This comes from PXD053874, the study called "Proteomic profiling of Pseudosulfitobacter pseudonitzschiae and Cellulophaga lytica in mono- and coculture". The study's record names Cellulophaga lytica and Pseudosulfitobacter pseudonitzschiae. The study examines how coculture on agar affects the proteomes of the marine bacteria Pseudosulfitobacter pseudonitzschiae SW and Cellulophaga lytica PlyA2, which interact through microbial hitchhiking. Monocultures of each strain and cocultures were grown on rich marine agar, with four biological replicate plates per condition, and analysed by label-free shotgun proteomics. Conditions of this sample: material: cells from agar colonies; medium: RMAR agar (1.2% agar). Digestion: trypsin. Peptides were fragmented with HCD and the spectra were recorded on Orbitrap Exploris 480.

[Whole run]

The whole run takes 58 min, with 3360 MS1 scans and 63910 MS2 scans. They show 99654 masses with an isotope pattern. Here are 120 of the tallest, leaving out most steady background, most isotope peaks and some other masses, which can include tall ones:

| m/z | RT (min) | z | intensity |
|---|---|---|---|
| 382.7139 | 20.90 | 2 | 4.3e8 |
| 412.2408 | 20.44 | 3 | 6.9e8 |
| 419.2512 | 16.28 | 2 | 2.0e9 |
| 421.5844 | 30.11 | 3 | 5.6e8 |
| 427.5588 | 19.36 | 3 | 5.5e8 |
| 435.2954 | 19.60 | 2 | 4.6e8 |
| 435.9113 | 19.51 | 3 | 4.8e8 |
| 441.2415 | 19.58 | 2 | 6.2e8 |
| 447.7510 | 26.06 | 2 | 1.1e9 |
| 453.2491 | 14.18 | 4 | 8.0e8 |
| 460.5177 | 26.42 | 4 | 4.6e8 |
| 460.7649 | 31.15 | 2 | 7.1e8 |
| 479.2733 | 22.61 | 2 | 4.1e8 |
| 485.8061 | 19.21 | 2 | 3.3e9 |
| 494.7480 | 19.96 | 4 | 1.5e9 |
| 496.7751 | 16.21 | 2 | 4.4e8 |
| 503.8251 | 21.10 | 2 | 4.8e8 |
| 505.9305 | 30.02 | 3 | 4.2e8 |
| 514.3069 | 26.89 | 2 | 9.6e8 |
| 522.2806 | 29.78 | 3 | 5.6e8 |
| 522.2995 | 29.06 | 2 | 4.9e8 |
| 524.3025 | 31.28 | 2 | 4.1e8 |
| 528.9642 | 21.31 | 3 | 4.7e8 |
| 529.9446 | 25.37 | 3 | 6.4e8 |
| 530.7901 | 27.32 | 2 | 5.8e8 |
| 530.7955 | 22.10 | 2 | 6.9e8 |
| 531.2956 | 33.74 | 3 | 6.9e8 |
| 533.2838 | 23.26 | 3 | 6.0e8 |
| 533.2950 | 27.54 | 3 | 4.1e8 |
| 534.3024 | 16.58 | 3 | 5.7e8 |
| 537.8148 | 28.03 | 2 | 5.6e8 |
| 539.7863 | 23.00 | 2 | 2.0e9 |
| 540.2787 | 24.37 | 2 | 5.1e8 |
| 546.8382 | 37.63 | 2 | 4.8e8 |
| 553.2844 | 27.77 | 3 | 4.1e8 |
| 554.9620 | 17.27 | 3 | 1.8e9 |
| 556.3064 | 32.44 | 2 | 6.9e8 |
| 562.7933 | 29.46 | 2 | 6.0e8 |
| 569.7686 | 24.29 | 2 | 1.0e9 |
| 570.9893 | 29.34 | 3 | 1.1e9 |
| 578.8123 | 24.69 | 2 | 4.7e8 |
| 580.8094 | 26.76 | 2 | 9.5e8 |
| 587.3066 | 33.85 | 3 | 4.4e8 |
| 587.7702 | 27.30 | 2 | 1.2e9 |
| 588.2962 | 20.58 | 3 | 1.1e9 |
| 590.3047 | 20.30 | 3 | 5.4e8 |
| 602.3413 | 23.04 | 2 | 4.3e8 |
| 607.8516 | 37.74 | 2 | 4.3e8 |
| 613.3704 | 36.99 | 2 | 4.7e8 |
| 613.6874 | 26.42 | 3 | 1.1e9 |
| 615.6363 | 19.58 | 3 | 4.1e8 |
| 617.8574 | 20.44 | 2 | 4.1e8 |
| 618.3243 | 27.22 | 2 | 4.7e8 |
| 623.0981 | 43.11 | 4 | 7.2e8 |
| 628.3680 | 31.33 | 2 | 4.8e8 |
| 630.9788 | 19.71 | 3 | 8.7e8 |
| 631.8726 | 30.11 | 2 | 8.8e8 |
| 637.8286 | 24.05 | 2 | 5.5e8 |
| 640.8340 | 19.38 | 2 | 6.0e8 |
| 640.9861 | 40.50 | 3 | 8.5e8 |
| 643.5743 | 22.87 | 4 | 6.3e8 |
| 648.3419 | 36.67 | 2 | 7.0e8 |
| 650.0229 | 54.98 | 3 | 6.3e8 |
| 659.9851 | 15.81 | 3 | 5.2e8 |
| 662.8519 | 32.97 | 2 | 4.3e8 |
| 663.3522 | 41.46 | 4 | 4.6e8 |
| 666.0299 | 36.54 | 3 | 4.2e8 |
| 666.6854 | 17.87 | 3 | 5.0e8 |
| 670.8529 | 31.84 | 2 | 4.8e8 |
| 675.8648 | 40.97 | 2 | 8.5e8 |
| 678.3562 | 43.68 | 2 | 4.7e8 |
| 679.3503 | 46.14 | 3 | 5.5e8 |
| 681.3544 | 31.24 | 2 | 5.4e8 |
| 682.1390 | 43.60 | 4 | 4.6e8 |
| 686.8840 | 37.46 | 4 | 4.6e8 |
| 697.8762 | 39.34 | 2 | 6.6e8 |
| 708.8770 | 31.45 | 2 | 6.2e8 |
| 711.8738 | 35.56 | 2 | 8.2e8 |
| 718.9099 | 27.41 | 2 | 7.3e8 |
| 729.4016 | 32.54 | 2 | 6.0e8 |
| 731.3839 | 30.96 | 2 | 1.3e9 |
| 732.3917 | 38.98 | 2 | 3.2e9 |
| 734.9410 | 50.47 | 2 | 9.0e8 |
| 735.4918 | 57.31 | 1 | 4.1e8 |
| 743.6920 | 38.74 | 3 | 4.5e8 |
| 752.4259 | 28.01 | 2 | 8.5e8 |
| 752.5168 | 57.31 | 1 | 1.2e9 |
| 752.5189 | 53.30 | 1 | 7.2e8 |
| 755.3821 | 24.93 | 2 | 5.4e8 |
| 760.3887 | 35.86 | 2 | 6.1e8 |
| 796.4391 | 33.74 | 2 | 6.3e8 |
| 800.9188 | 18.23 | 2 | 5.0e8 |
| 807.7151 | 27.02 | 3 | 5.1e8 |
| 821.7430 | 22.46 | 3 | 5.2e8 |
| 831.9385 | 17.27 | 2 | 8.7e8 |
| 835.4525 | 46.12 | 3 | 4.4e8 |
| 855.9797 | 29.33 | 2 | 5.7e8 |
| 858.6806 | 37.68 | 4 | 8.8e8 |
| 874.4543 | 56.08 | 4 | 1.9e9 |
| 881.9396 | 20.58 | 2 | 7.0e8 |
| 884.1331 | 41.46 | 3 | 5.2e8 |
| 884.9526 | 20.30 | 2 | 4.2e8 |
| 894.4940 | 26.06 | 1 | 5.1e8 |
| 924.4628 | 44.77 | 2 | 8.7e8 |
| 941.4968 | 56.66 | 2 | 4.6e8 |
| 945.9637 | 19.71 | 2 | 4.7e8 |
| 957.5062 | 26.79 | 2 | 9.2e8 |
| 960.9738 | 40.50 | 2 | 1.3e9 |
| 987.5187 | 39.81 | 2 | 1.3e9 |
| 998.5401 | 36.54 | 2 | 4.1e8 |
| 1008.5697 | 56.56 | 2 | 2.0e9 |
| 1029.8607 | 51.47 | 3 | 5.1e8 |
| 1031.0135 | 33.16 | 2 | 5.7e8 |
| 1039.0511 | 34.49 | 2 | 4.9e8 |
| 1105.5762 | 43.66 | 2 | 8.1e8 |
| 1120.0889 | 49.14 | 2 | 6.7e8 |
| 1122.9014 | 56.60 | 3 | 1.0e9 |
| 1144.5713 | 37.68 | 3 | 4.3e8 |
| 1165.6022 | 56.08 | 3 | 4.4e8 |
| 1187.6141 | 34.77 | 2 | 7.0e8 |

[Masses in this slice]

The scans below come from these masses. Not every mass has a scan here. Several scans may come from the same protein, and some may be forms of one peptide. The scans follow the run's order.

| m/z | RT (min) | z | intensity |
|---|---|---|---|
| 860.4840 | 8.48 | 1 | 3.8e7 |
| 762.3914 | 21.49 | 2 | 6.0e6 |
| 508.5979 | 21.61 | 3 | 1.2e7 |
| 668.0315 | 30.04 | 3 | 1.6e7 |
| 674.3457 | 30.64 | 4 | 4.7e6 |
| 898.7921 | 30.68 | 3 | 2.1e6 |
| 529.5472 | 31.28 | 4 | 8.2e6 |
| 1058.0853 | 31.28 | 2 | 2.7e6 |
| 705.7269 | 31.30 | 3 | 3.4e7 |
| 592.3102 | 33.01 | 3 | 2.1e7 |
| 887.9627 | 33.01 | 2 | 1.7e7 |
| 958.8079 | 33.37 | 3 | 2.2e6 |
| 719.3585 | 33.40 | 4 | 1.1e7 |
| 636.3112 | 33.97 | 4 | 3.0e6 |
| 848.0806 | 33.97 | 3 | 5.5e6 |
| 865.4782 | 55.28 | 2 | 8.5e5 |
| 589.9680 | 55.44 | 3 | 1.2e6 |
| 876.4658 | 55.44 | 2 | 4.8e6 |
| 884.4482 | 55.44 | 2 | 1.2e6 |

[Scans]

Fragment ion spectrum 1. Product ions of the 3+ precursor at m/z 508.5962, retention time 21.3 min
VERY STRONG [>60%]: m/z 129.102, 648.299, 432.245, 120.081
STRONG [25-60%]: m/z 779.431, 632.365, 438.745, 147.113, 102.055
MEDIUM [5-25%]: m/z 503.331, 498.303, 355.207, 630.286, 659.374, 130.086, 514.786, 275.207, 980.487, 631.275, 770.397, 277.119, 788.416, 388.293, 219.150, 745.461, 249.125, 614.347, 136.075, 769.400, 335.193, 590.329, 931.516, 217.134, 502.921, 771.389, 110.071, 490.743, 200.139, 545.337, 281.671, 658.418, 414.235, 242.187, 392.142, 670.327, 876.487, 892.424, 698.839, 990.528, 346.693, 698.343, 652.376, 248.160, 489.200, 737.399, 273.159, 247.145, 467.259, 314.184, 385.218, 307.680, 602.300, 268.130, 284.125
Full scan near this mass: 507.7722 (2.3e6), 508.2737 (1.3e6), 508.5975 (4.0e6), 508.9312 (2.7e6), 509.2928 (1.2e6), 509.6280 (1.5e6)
Assignment: KFEEGGPFEDLKK [0.99]
Identified fragments: 129.102 [y1-H2O], 648.299 [b6], 120.081 [imm F], 779.431 [y6], 632.365 [y5], 438.745 [y7 2+], 147.113 [y1], 102.055 [imm E], 630.286 [b6-H2O], 130.086 [y1-NH3], 275.207 [y2], 631.275 [b6-NH3], 277.119 [internal FE], 388.293 [y3], 249.125 [internal FE-CO], 614.347 [y5-H2O], 502.921 [p-NH3 3+], 242.187 [internal LK], 876.487 [y7], 892.424 [b8], 698.839 [y12 2+ isotope], 990.528 [y9], 698.343 [y12 2+], 489.200 [internal PFED], 467.259 [y8 2+], 307.680 [y5-H2O 2+]

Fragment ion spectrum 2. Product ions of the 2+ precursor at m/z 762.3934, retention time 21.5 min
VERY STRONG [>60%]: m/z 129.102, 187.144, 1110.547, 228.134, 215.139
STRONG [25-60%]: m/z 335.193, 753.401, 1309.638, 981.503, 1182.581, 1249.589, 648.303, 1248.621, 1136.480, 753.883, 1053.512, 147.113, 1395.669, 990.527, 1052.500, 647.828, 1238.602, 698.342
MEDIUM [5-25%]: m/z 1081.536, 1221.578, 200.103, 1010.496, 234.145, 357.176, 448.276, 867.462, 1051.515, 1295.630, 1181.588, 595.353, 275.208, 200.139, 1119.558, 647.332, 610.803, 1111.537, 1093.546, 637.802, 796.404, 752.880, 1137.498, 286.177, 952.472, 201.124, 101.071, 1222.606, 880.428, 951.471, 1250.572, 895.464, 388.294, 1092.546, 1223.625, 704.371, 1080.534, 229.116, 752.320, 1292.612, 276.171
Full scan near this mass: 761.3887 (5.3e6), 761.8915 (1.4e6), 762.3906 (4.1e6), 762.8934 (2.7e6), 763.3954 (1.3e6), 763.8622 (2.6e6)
The same neutral mass as scan 1, at another charge and at about the same time. Shared peaks include scan 1's b6, y1, y2, y3, y9 and y12 2+.
Assignment: KFEEGGPFEDLKK [0.98]
Identified fragments: 129.102 [y1-H2O], 1249.589 [b11], 648.303 [b6], 1248.621 [y11], 1136.480 [b10], 753.883 [p-NH3 2+], 147.113 [y1], 1395.669 [y12], 990.527 [y9], 698.342 [y12 2+], 1221.578 [a11], 275.208 [y2], 1119.558 [y10], 388.294 [y3], 276.171 [b2]
Looks chimeric with: TLAQENNGTFITSK (2+), giving 215.139 [b2], 234.145 [y2], 286.177 [b3], 335.193 [y3], 448.276 [y4], 867.462 [y8], 981.503 [y9], 1110.547 [y10], 1238.602 [y11], 1309.638 [y12]

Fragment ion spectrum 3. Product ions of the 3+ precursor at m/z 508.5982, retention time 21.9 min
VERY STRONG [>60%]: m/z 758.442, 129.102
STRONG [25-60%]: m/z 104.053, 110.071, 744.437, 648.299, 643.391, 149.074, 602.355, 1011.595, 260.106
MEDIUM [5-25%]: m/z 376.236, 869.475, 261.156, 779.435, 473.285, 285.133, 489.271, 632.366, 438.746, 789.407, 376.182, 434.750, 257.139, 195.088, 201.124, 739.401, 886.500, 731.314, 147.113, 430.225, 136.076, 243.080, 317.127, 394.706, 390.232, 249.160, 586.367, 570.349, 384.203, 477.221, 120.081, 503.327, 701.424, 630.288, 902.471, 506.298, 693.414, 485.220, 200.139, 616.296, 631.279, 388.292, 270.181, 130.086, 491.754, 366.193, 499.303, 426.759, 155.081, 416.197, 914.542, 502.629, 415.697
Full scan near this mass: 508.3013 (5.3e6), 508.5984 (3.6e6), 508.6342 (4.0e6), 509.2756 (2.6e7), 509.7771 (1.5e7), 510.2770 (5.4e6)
Same neutral mass as scan 2, at another charge and at about the same time. Recurring here: that scan's b6, y1 and y3.
Assignment: KFEEGGPFEDLKK [0.99]
Identified fragments: 129.102 [y1-H2O], 648.299 [b6], 779.435 [y6], 632.366 [y5], 438.746 [y7 2+], 147.113 [y1], 430.225 [y7-NH3 2+], 120.081 [imm F], 503.327 [y4], 630.288 [b6-H2O], 616.296 [b11-H2O 2+], 631.279 [b6-NH3], 388.292 [y3], 130.086 [y1-NH3]
Looks chimeric with: MQGVLLDNK (2+), giving 260.106 [b2], 261.156 [y2], 317.127 [b3], 376.182 [y3], 416.197 [b4], 489.271 [y4], 602.355 [y5], 701.424 [y6], 758.442 [y7], 886.500 [y8]

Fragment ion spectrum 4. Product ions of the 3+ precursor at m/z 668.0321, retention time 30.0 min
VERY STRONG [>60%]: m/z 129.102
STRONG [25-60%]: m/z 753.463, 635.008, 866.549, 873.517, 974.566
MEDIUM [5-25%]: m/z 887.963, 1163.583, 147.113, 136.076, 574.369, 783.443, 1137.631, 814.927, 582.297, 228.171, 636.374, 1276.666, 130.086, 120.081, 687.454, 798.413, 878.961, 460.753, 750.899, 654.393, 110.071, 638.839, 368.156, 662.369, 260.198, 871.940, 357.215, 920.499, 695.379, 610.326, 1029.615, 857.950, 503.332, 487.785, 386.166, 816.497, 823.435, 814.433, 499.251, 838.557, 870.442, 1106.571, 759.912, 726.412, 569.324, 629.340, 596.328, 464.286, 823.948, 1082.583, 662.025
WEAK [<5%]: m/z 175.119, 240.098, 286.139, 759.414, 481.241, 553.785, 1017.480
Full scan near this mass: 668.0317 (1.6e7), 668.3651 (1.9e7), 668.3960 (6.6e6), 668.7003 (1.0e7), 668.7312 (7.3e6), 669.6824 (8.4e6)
Assignment: VKEQQLLGGEHFTAGFLK [0.99]
Identified fragments: 129.102 [y1-H2O], 635.008 [y17 3+], 887.963 [y16 2+], 1163.583 [y11], 147.113 [y1], 783.443 [y7], 814.927 [y15-NH3 2+], 582.297 [y11 2+], 228.171 [b2], 636.374 [y6], 1276.666 [y12], 130.086 [y1-NH3], 120.081 [imm F], 798.413 [b15 2+], 878.961 [y16-H2O 2+], 460.753 [y8 2+], 750.899 [y14-NH3 2+], 110.071 [imm H], 638.839 [y12 2+], 368.156 [internal EQQ-H2O], 260.198 [y2], 871.940 [b16 2+], 357.215 [b3], 920.499 [y8], 695.379 [y13 2+], 610.326 [b11 2+], 386.166 [internal EQQ], 823.435 [y15 2+], 814.433 [y15-H2O 2+], 499.251 [internal EQQL], 1106.571 [y10], 759.912 [y14 2+ isotope], 726.412 [b6], 464.286 [y4], 1082.583 [b10], 662.025 [p-H2O 3+], 759.414 [y14 2+], 553.785 [y10 2+]

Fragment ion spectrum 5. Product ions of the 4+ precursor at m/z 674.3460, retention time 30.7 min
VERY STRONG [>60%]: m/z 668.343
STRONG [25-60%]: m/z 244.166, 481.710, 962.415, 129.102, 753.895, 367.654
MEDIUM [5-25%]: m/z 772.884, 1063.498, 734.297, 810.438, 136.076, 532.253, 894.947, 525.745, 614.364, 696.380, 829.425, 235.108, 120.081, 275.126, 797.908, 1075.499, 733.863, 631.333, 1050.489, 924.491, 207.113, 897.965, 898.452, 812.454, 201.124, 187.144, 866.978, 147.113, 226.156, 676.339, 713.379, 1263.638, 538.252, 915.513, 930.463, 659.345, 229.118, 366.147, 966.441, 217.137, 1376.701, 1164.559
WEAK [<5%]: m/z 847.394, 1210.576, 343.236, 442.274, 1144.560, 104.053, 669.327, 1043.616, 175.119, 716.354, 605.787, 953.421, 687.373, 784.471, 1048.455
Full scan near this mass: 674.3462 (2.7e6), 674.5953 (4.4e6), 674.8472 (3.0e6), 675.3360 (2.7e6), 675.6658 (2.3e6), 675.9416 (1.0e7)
Assignment: HHWGTDIDIIDGYQKTSGDVLVPK [0.99]
Identified fragments: 244.166 [y2], 481.710 [b8 2+], 962.415 [b8], 129.102 [y1-H2O], 753.895 [y14 2+], 367.654 [b6 2+], 734.297 [b6], 810.438 [y15 2+], 136.076 [imm Y], 696.380 [y13 2+], 275.126 [b2], 1075.499 [b9], 924.491 [y17 2+], 201.124 [internal DI-CO], 866.978 [y16 2+], 147.113 [y1], 226.156 [y2-H2O], 538.252 [b9 2+], 915.513 [y9], 229.118 [internal DI], 847.394 [b7], 343.236 [y3], 1043.616 [y10], 687.373 [y13-H2O 2+]

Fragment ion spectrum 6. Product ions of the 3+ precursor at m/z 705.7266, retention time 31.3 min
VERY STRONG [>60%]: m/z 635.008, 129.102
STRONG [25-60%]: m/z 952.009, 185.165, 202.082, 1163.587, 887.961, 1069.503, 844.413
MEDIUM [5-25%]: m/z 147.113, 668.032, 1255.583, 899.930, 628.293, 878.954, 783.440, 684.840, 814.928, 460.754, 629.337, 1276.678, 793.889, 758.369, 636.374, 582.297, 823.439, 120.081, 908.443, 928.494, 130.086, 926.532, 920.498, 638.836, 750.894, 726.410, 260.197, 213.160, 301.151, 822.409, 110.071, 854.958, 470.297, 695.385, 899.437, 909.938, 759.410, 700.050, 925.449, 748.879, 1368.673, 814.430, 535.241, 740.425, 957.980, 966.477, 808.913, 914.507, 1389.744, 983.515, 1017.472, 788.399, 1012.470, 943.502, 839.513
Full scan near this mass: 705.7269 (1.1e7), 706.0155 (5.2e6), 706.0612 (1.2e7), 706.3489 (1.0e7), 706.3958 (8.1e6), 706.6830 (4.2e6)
Against scan 4, the neutral mass is about 113.08 Da heavier. Shared peaks include that scan's y11 2+, y12, y12 2+, y13 2+, y14 2+, y15 2+, y16 2+ and y17 3+. Moved by the same mass, divided by the ion's charge: that scan's b3 to 470.297 (b4 here), b15 2+ to 854.958 (b16 2+ here), b16 2+ to 928.494 (b17 2+ here).
Assignment: LVKEQQLLGGEHFTAGFLK [0.99]
Identified fragments: 635.008 [y17 3+], 129.102 [y1-H2O], 952.009 [y17 2+], 185.165 [a2], 1163.587 [y11], 887.961 [y16 2+], 147.113 [y1], 668.032 [y18 3+], 878.954 [y16-H2O 2+], 783.440 [y7], 814.928 [y15-NH3 2+], 460.754 [y8 2+], 1276.678 [y12], 636.374 [y6], 582.297 [y11 2+], 823.439 [y15 2+], 120.081 [imm F], 928.494 [b17 2+], 130.086 [y1-NH3], 920.498 [y8], 638.836 [y12 2+], 750.894 [y14-NH3 2+], 726.410 [b6], 260.197 [y2], 213.160 [b2], 110.071 [imm H], 854.958 [b16 2+], 470.297 [b4], 695.385 [y13 2+], 759.410 [y14 2+], 700.050 [p-NH3 3+], 814.430 [y15-H2O 2+], 1389.744 [y13], 943.502 [y17-NH3 2+]

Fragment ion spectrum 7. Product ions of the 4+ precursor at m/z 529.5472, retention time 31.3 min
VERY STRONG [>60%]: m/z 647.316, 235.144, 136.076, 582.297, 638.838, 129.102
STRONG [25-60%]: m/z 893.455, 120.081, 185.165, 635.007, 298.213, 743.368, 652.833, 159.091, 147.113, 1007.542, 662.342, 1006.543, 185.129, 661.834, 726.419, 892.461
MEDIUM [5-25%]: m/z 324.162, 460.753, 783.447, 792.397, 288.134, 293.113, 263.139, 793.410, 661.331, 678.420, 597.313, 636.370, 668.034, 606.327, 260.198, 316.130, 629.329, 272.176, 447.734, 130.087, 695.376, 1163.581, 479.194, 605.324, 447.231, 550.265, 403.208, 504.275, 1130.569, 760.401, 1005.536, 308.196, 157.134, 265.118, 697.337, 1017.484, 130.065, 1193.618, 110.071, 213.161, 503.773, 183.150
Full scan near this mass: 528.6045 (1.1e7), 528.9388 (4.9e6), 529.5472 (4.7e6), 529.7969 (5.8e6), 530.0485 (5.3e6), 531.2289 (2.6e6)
The same neutral mass as scan 6, in a different charge state and at about the same time. Recurring here: that scan's y7, y8 2+, y11, y11 2+, y12 2+, y13 2+, y17 3+ and y18 3+.
Assignment: LVKEQQLLGGEHFTAGFLK [0.99]
Identified fragments: 582.297 [y11 2+], 638.838 [y12 2+], 129.102 [y1-H2O], 120.081 [imm F], 185.165 [a2], 635.007 [y17 3+], 147.113 [y1], 726.419 [b6], 460.753 [y8 2+], 783.447 [y7], 636.370 [y6], 668.034 [y18 3+], 260.198 [y2], 130.087 [y1-NH3], 695.376 [y13 2+], 1163.581 [y11], 110.071 [imm H], 213.161 [b2]

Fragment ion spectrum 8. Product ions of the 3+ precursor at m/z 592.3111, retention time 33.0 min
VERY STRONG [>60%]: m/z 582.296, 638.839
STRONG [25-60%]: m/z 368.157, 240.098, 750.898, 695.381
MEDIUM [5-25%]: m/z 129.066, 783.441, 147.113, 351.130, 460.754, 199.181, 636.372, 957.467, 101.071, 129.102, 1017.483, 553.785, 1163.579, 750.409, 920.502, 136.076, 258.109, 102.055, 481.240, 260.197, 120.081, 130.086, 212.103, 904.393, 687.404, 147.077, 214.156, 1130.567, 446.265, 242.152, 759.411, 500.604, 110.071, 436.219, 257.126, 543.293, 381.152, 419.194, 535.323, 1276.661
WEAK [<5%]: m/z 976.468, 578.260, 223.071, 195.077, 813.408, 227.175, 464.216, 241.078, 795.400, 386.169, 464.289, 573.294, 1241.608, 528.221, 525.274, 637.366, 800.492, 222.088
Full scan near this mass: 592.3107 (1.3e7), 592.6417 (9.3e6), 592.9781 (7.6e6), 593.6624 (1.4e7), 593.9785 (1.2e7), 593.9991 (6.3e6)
Against scan 4, the neutral mass is about 227.16 Da lighter. The peaks in common include that scan's y8 2+, y10 2+, y11, y11 2+, y12, y12 2+, y13 2+ and y14 2+.
Assignment: EQQLLGGEHFTAGFLK [0.99]
Identified fragments: 582.296 [y11 2+], 638.839 [y12 2+], 368.157 [b3-H2O], 240.098 [b2-H2O], 750.898 [y14-NH3 2+], 695.381 [y13 2+], 129.066 [internal AG], 783.441 [y7], 147.113 [y1], 460.754 [y8 2+], 199.181 [internal LL-CO], 636.372 [y6], 101.071 [imm Q], 129.102 [y1-H2O], 553.785 [y10 2+], 1163.579 [y11], 750.409 [y14-H2O 2+], 920.502 [y8], 258.109 [b2], 102.055 [a1], 481.240 [b4-H2O], 260.197 [y2], 120.081 [imm F], 130.086 [y1-NH3], 214.156 [internal QL-CO], 242.152 [internal QL], 759.411 [y14 2+], 110.071 [imm H], 257.126 [internal QQ], 381.152 [internal GGEH], 535.323 [y5], 1276.661 [y12], 227.175 [internal LL], 386.169 [b3], 464.289 [y4], 573.294 [y11-H2O 2+], 525.274 [y9 2+]

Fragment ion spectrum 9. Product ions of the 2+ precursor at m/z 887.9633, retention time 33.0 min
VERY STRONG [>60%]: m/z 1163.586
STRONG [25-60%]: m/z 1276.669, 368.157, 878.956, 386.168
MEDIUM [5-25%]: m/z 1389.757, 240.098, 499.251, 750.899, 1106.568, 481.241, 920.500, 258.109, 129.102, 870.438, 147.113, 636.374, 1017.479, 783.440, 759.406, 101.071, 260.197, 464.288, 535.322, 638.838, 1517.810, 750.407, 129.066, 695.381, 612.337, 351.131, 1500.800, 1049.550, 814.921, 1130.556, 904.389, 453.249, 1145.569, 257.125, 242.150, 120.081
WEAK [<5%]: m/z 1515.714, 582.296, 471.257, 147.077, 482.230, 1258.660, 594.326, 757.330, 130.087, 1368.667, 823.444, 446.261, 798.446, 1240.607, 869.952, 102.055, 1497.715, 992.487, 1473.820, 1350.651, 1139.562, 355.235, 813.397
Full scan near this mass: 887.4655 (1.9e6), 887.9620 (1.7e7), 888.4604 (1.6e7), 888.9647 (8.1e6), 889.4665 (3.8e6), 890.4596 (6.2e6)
Same neutral mass as scan 8, in a different charge state and at about the same time. The peaks in common include that scan's y7, y8, y11, y11 2+, y12, y12 2+, y13 2+ and y14 2+.
Assignment: EQQLLGGEHFTAGFLK [0.99]
Identified fragments: 1163.586 [y11], 1276.669 [y12], 368.157 [b3-H2O], 878.956 [p-H2O 2+], 386.168 [b3], 1389.757 [y13], 240.098 [b2-H2O], 499.251 [b4], 750.899 [y14-NH3 2+], 1106.568 [y10], 481.241 [b4-H2O], 920.500 [y8], 258.109 [b2], 129.102 [y1-H2O], 147.113 [y1], 636.374 [y6], 783.440 [y7], 759.406 [y14 2+], 101.071 [imm Q], 260.197 [y2], 464.288 [y4], 535.322 [y5], 638.838 [y12 2+], 1517.810 [y14], 750.407 [y14-H2O 2+], 129.066 [internal AG], 695.381 [y13 2+], 612.337 [b5], 1500.800 [y14-NH3], 1049.550 [y9], 1145.569 [y11-H2O], 257.125 [internal QQ], 242.150 [internal QL], 120.081 [imm F], 1515.714 [b14], 582.296 [y11 2+], 471.257 [a4], 482.230 [b4-NH3], 1258.660 [y12-H2O], 594.326 [b5-H2O], 130.087 [y1-NH3], 1368.667 [b13], 823.444 [y15 2+], 1240.607 [b11], 102.055 [a1], 1497.715 [b14-H2O], 992.487 [b9], 1350.651 [b13-H2O], 1139.562 [b10], 355.235 [internal QLL]

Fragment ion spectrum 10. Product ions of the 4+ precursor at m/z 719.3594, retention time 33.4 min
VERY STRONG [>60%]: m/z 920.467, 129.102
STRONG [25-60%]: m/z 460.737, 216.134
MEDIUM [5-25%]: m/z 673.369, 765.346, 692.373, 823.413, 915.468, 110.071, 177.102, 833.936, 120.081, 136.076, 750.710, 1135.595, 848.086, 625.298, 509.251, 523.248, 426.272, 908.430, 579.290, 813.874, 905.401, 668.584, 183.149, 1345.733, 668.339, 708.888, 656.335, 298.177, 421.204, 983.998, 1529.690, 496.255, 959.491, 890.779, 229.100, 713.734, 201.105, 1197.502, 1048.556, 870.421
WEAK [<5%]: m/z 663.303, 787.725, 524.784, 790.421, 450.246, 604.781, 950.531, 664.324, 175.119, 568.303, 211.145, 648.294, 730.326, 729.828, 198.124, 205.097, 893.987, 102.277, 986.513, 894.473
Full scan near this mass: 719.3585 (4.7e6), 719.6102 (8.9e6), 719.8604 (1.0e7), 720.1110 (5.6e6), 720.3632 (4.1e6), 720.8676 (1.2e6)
Assignment: GFKYEPWHYSYAPISKPMLEQFR [0.99]
Identified fragments: 920.467 [y7], 460.737 [y7 2+], 216.134 [internal SK], 673.369 [y11 2+], 765.346 [b12 2+], 692.373 [y5], 823.413 [y6], 915.468 [y15 2+], 110.071 [imm H], 177.102 [a2], 833.936 [y14 2+], 120.081 [imm F], 136.076 [imm Y], 750.710 [y18 3+], 1135.595 [y9], 848.086 [y20 3+], 625.298 [b5], 523.248 [b8 2+], 426.272 [internal PISK], 908.430 [b7], 579.290 [y4], 813.874 [b13 2+], 183.149 [internal PI-CO], 1345.733 [y11], 668.339 [y21 4+], 708.888 [y12 2+], 656.335 [y16 3+], 298.177 [internal PIS], 983.998 [y16 2+], 1529.690 [b12], 496.255 [b4], 890.779 [y21 3+], 229.100 [internal PM], 201.105 [internal PM-CO], 1048.556 [y8], 870.421 [b14 2+], 524.784 [y8 2+], 790.421 [y13 2+], 450.246 [y3], 604.781 [b9 2+], 175.119 [y1], 568.303 [y9 2+], 211.145 [internal PI], 648.294 [b10 2+], 730.326 [b11 2+ isotope], 729.828 [b11 2+], 198.124 [internal SK-H2O], 205.097 [b2]

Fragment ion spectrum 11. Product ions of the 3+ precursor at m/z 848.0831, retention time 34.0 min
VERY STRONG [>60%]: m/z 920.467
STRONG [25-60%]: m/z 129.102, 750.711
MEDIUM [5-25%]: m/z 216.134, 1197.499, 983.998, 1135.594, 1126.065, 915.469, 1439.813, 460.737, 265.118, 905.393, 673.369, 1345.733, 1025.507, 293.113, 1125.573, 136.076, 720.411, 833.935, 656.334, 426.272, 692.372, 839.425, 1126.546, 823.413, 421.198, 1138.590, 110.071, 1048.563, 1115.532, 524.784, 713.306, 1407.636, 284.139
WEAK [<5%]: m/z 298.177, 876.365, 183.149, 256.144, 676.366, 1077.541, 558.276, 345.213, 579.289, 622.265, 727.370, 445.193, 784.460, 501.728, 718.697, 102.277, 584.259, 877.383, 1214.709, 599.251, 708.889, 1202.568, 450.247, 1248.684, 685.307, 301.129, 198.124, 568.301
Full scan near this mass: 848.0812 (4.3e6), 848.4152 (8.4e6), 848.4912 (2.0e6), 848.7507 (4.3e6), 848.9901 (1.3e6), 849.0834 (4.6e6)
Compared with scan 10, this peptide measures about 332.18 Da lighter. Shared peaks include scan 10's y9 2+, y11, y11 2+, y12 2+, y14 2+, y15 2+, y16 2+ and y18 3+. Moved by the same mass, divided by the ion's charge: scan 10's b5 to 293.113 (b2 here), b12 to 1197.499 (b9 here), b12 2+ to 599.251 (b9 2+ here).
Assignment: YEPWHYSYAPISKPMLEQFR [0.99]
Identified fragments: 920.467 [y7], 750.711 [y18 3+], 216.134 [internal SK], 1197.499 [b9], 983.998 [y16 2+], 1135.594 [y9], 1126.065 [y18 2+ isotope], 915.469 [y15 2+], 460.737 [y7 2+], 265.118 [a2], 673.369 [y11 2+], 1345.733 [y11], 293.113 [b2], 1125.573 [y18 2+], 136.076 [imm Y], 833.935 [y14 2+], 426.272 [internal PISK], 692.372 [y5], 823.413 [y6], 421.198 [internal PWH], 110.071 [imm H], 1048.563 [y8], 524.784 [y8 2+], 713.306 [b5], 1407.636 [b11], 284.139 [internal PW], 298.177 [internal PIS], 876.365 [b6], 256.144 [internal PW-CO], 579.289 [y4], 584.259 [internal PWHY], 599.251 [b9 2+], 708.889 [y12 2+], 450.247 [y3], 1248.684 [y10], 685.307 [a5], 301.129 [internal HY], 198.124 [internal SK-H2O], 568.301 [y9 2+]

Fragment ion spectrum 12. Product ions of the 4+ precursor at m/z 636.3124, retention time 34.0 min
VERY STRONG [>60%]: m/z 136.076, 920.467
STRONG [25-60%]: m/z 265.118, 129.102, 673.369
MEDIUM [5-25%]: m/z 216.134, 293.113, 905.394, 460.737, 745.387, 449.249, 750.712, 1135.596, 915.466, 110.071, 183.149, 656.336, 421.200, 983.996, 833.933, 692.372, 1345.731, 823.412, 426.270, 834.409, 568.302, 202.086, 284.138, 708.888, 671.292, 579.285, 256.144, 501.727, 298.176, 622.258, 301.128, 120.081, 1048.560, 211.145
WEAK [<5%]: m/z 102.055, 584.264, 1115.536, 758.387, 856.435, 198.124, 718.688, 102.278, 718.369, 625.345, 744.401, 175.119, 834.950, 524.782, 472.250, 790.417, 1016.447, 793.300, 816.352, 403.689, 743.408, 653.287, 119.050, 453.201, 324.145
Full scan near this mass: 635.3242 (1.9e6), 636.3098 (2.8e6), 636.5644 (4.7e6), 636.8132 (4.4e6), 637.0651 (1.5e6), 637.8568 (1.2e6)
Same neutral mass as scan 11, at another charge and at about the same time. The peaks in common include scan 11's y9 2+, y11, y11 2+, y12 2+, y14 2+, y15 2+, y16 2+ and y18 3+.
Assignment: YEPWHYSYAPISKPMLEQFR [0.99]
Identified fragments: 136.076 [imm Y], 920.467 [y7], 265.118 [a2], 673.369 [y11 2+], 216.134 [internal SK], 293.113 [b2], 460.737 [y7 2+], 449.249 [y11 3+], 750.712 [y18 3+], 1135.596 [y9], 915.466 [y15 2+], 110.071 [imm H], 183.149 [internal PI-CO], 656.336 [y16 3+], 421.200 [internal PWH], 983.996 [y16 2+], 833.933 [y14 2+], 692.372 [y5], 1345.731 [y11], 823.412 [y6], 426.270 [internal PISK], 568.302 [y9 2+], 284.138 [internal PW], 708.888 [y12 2+], 671.292 [internal PWHYS], 579.285 [y4], 256.144 [internal PW-CO], 298.176 [internal PIS], 301.128 [internal HY], 120.081 [imm F], 1048.560 [y8], 211.145 [internal PI], 102.055 [imm E], 584.264 [internal PWHY], 198.124 [internal SK-H2O], 175.119 [y1], 524.782 [y8 2+], 790.417 [y13 2+], 324.145 [internal WH]

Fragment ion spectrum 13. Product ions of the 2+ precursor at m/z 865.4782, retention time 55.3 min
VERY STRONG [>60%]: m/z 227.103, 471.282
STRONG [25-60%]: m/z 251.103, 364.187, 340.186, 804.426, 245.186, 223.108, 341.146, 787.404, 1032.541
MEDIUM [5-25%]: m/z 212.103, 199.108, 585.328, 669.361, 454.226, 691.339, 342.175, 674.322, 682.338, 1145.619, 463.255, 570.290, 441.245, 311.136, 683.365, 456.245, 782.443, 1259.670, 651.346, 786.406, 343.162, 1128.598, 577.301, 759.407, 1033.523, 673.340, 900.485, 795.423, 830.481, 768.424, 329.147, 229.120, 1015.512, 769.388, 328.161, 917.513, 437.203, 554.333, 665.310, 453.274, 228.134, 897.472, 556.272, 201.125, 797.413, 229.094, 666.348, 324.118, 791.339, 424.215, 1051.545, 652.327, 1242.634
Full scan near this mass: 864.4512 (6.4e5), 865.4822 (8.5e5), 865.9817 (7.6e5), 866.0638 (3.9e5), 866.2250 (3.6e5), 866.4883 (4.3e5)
Assignment: SYIVNNILDINPELL [0.99]
Identified fragments: 227.103 [internal PE], 471.282 [y4], 251.103 [b2], 364.187 [b3], 340.186 [internal PEL], 804.426 [b7], 245.186 [y2], 223.108 [a2], 341.146 [internal NPE], 787.404 [b7-NH3], 1032.541 [b9], 212.103 [internal NP], 199.108 [internal PE-CO], 585.328 [y5], 691.339 [b6], 342.175 [internal NNI], 674.322 [b6-NH3], 1145.619 [b10], 463.255 [b4], 441.245 [internal IVNN], 456.245 [internal NILD], 1259.670 [b11], 786.406 [b7-H2O], 343.162 [internal DIN], 1128.598 [b10-NH3], 577.301 [b5], 673.340 [b6-H2O], 900.485 [b8-NH3], 795.423 [y7-H2O], 229.120 [internal LD], 1015.512 [b9-NH3], 328.161 [internal VNN], 917.513 [b8], 453.274 [y4-H2O], 228.134 [internal NI], 201.125 [internal LD-CO], 229.094 [internal NN], 1242.634 [b11-NH3]

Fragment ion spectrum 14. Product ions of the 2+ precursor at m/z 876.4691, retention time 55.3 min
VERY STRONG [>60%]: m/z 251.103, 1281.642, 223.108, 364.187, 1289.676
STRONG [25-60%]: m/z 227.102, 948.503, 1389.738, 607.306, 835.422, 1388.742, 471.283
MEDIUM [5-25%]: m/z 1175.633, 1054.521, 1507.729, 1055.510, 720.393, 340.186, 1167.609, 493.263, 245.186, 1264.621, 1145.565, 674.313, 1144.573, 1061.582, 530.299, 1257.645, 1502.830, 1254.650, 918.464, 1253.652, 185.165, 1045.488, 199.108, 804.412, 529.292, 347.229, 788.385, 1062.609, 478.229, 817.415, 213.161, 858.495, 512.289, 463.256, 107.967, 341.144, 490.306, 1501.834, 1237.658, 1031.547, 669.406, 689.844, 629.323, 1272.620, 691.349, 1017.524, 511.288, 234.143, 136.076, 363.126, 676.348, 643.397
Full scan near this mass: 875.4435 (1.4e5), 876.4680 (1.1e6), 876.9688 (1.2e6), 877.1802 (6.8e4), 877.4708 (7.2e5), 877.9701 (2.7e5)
Against scan 13, this peptide measures about 21.98 Da heavier. Recurring here: scan 13's b2, b3, b4, b6, y2 and y4. Moved by the same mass: scan 13's b9 to 1054.521, b10 to 1167.609, b11 to 1281.642.
Assignment: SYIVNNILDINPELL + a sodium ion in place of a proton (+21.982 Da) (site open) [0.90]
Identified fragments: 251.103 [b2], 1281.642 [b11], 223.108 [a2], 364.187 [b3], 1289.676 [y11], 227.102 [internal PE], 948.503 [y8], 1389.738 [y12 isotope], 835.422 [y7], 1388.742 [y12], 471.283 [y4], 1175.633 [y10], 1054.521 [b9], 1507.729 [b13], 340.186 [internal PEL], 1167.609 [b10], 245.186 [y2], 1264.621 [b11-NH3], 674.313 [b6-NH3], 1061.582 [y9], 1254.650 [a11 isotope], 1253.652 [a11], 185.165 [internal IV-CO], 199.108 [internal PE-CO], 478.229 [internal NILD(na)], 817.415 [y7-H2O], 213.161 [internal IV], 463.256 [b4], 341.144 [internal NPE], 1501.834 [y13], 691.349 [b6], 136.076 [imm Y]

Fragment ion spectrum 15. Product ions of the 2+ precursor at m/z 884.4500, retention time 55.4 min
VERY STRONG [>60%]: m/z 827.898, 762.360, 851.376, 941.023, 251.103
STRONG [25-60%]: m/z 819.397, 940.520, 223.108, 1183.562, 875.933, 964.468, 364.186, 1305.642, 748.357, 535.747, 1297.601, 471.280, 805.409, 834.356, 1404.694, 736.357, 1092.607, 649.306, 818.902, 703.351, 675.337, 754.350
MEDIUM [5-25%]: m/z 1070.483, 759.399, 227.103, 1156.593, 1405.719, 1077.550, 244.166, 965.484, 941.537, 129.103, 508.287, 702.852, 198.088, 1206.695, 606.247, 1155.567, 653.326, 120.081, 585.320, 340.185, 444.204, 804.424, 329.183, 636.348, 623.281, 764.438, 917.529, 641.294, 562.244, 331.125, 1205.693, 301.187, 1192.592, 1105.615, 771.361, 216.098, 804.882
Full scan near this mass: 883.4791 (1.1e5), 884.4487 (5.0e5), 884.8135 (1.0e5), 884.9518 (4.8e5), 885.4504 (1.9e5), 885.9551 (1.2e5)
Compared with scan 13, the neutral mass is about 37.94 Da heavier. Shared peaks include that scan's b2, b3, b7, y4 and y5. Moved by the same mass: scan 13's b9 to 1070.483, b10 to 1183.562, b11 to 1297.601.
Assignment: SYIVNNILDINPELL with a calcium ion in place of two protons (+37.947 Da) (unlocalised) [0.90]
Identified fragments: 851.376 [y7], 251.103 [b2], 223.108 [a2], 1183.562 [b10], 875.933 [p-NH3 2+], 964.468 [y8], 364.186 [b3], 1305.642 [y11], 1297.601 [b11], 471.280 [y4], 834.356 [y7-NH3], 1404.694 [y12], 1070.483 [b9], 1077.550 [y9], 1155.567 [a10], 585.320 [y5], 340.185 [internal PEL], 804.424 [b7]

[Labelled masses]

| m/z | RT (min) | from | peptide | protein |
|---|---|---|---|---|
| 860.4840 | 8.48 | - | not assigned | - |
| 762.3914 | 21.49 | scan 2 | KFEEGGPFEDLKK | Peptidase M15B and M15C DD-carboxypeptidase VanY/endolysin (F0RAQ7) |
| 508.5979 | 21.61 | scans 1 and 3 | KFEEGGPFEDLKK | Peptidase M15B and M15C DD-carboxypeptidase VanY/endolysin (F0RAQ7) |
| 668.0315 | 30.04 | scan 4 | VKEQQLLGGEHFTAGFLK | Peptidase M15B and M15C DD-carboxypeptidase VanY/endolysin (F0RAQ7) |
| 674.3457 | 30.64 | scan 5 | HHWGTDIDIIDGYQKTSGDVLVPK | Peptidase M15B and M15C DD-carboxypeptidase VanY/endolysin (F0RAQ7) |
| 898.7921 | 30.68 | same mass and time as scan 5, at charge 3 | HHWGTDIDIIDGYQKTSGDVLVPK | Peptidase M15B and M15C DD-carboxypeptidase VanY/endolysin (F0RAQ7) |
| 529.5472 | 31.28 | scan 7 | LVKEQQLLGGEHFTAGFLK | Peptidase M15B and M15C DD-carboxypeptidase VanY/endolysin (F0RAQ7) |
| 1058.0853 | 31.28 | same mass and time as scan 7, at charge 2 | LVKEQQLLGGEHFTAGFLK | Peptidase M15B and M15C DD-carboxypeptidase VanY/endolysin (F0RAQ7) |
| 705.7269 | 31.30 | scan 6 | LVKEQQLLGGEHFTAGFLK | Peptidase M15B and M15C DD-carboxypeptidase VanY/endolysin (F0RAQ7) |
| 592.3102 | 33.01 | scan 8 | EQQLLGGEHFTAGFLK | Peptidase M15B and M15C DD-carboxypeptidase VanY/endolysin (F0RAQ7) |
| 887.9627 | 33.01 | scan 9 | EQQLLGGEHFTAGFLK | Peptidase M15B and M15C DD-carboxypeptidase VanY/endolysin (F0RAQ7) |
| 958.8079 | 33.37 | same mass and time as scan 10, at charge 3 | GFKYEPWHYSYAPISKPMLEQFR | Peptidase M15B and M15C DD-carboxypeptidase VanY/endolysin (F0RAQ7) |
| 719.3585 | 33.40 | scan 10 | GFKYEPWHYSYAPISKPMLEQFR | Peptidase M15B and M15C DD-carboxypeptidase VanY/endolysin (F0RAQ7) |
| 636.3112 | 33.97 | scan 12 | YEPWHYSYAPISKPMLEQFR | Peptidase M15B and M15C DD-carboxypeptidase VanY/endolysin (F0RAQ7) |
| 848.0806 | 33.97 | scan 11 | YEPWHYSYAPISKPMLEQFR | Peptidase M15B and M15C DD-carboxypeptidase VanY/endolysin (F0RAQ7) |
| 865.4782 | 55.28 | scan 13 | SYIVNNILDINPELL | Peptidase M15B and M15C DD-carboxypeptidase VanY/endolysin (F0RAQ7) |
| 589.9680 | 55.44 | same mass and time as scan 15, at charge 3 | SYIVNNILDINPELL + a calcium ion in place of two protons (+37.947 Da) (site open) | Peptidase M15B and M15C DD-carboxypeptidase VanY/endolysin (F0RAQ7) |
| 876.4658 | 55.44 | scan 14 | SYIVNNILDINPELL with a sodium ion in place of a proton (+21.982 Da); the site is not settled | Peptidase M15B and M15C DD-carboxypeptidase VanY/endolysin (F0RAQ7) |
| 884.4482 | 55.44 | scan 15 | SYIVNNILDINPELL, carrying a calcium ion in place of two protons (+37.947 Da) at an undetermined site | Peptidase M15B and M15C DD-carboxypeptidase VanY/endolysin (F0RAQ7) |

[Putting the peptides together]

- Scans 1, 2, 3, 4, 5, 6, 7, 8, 9, 10, 11, 12, 13, 14 and 15: 8 peptides of Peptidase M15B and M15C DD-carboxypeptidase VanY/endolysin (Celly_0615, F0RAQ7). These scans cover residues 127-163, 186-208 and 215-248 of its 248 residues.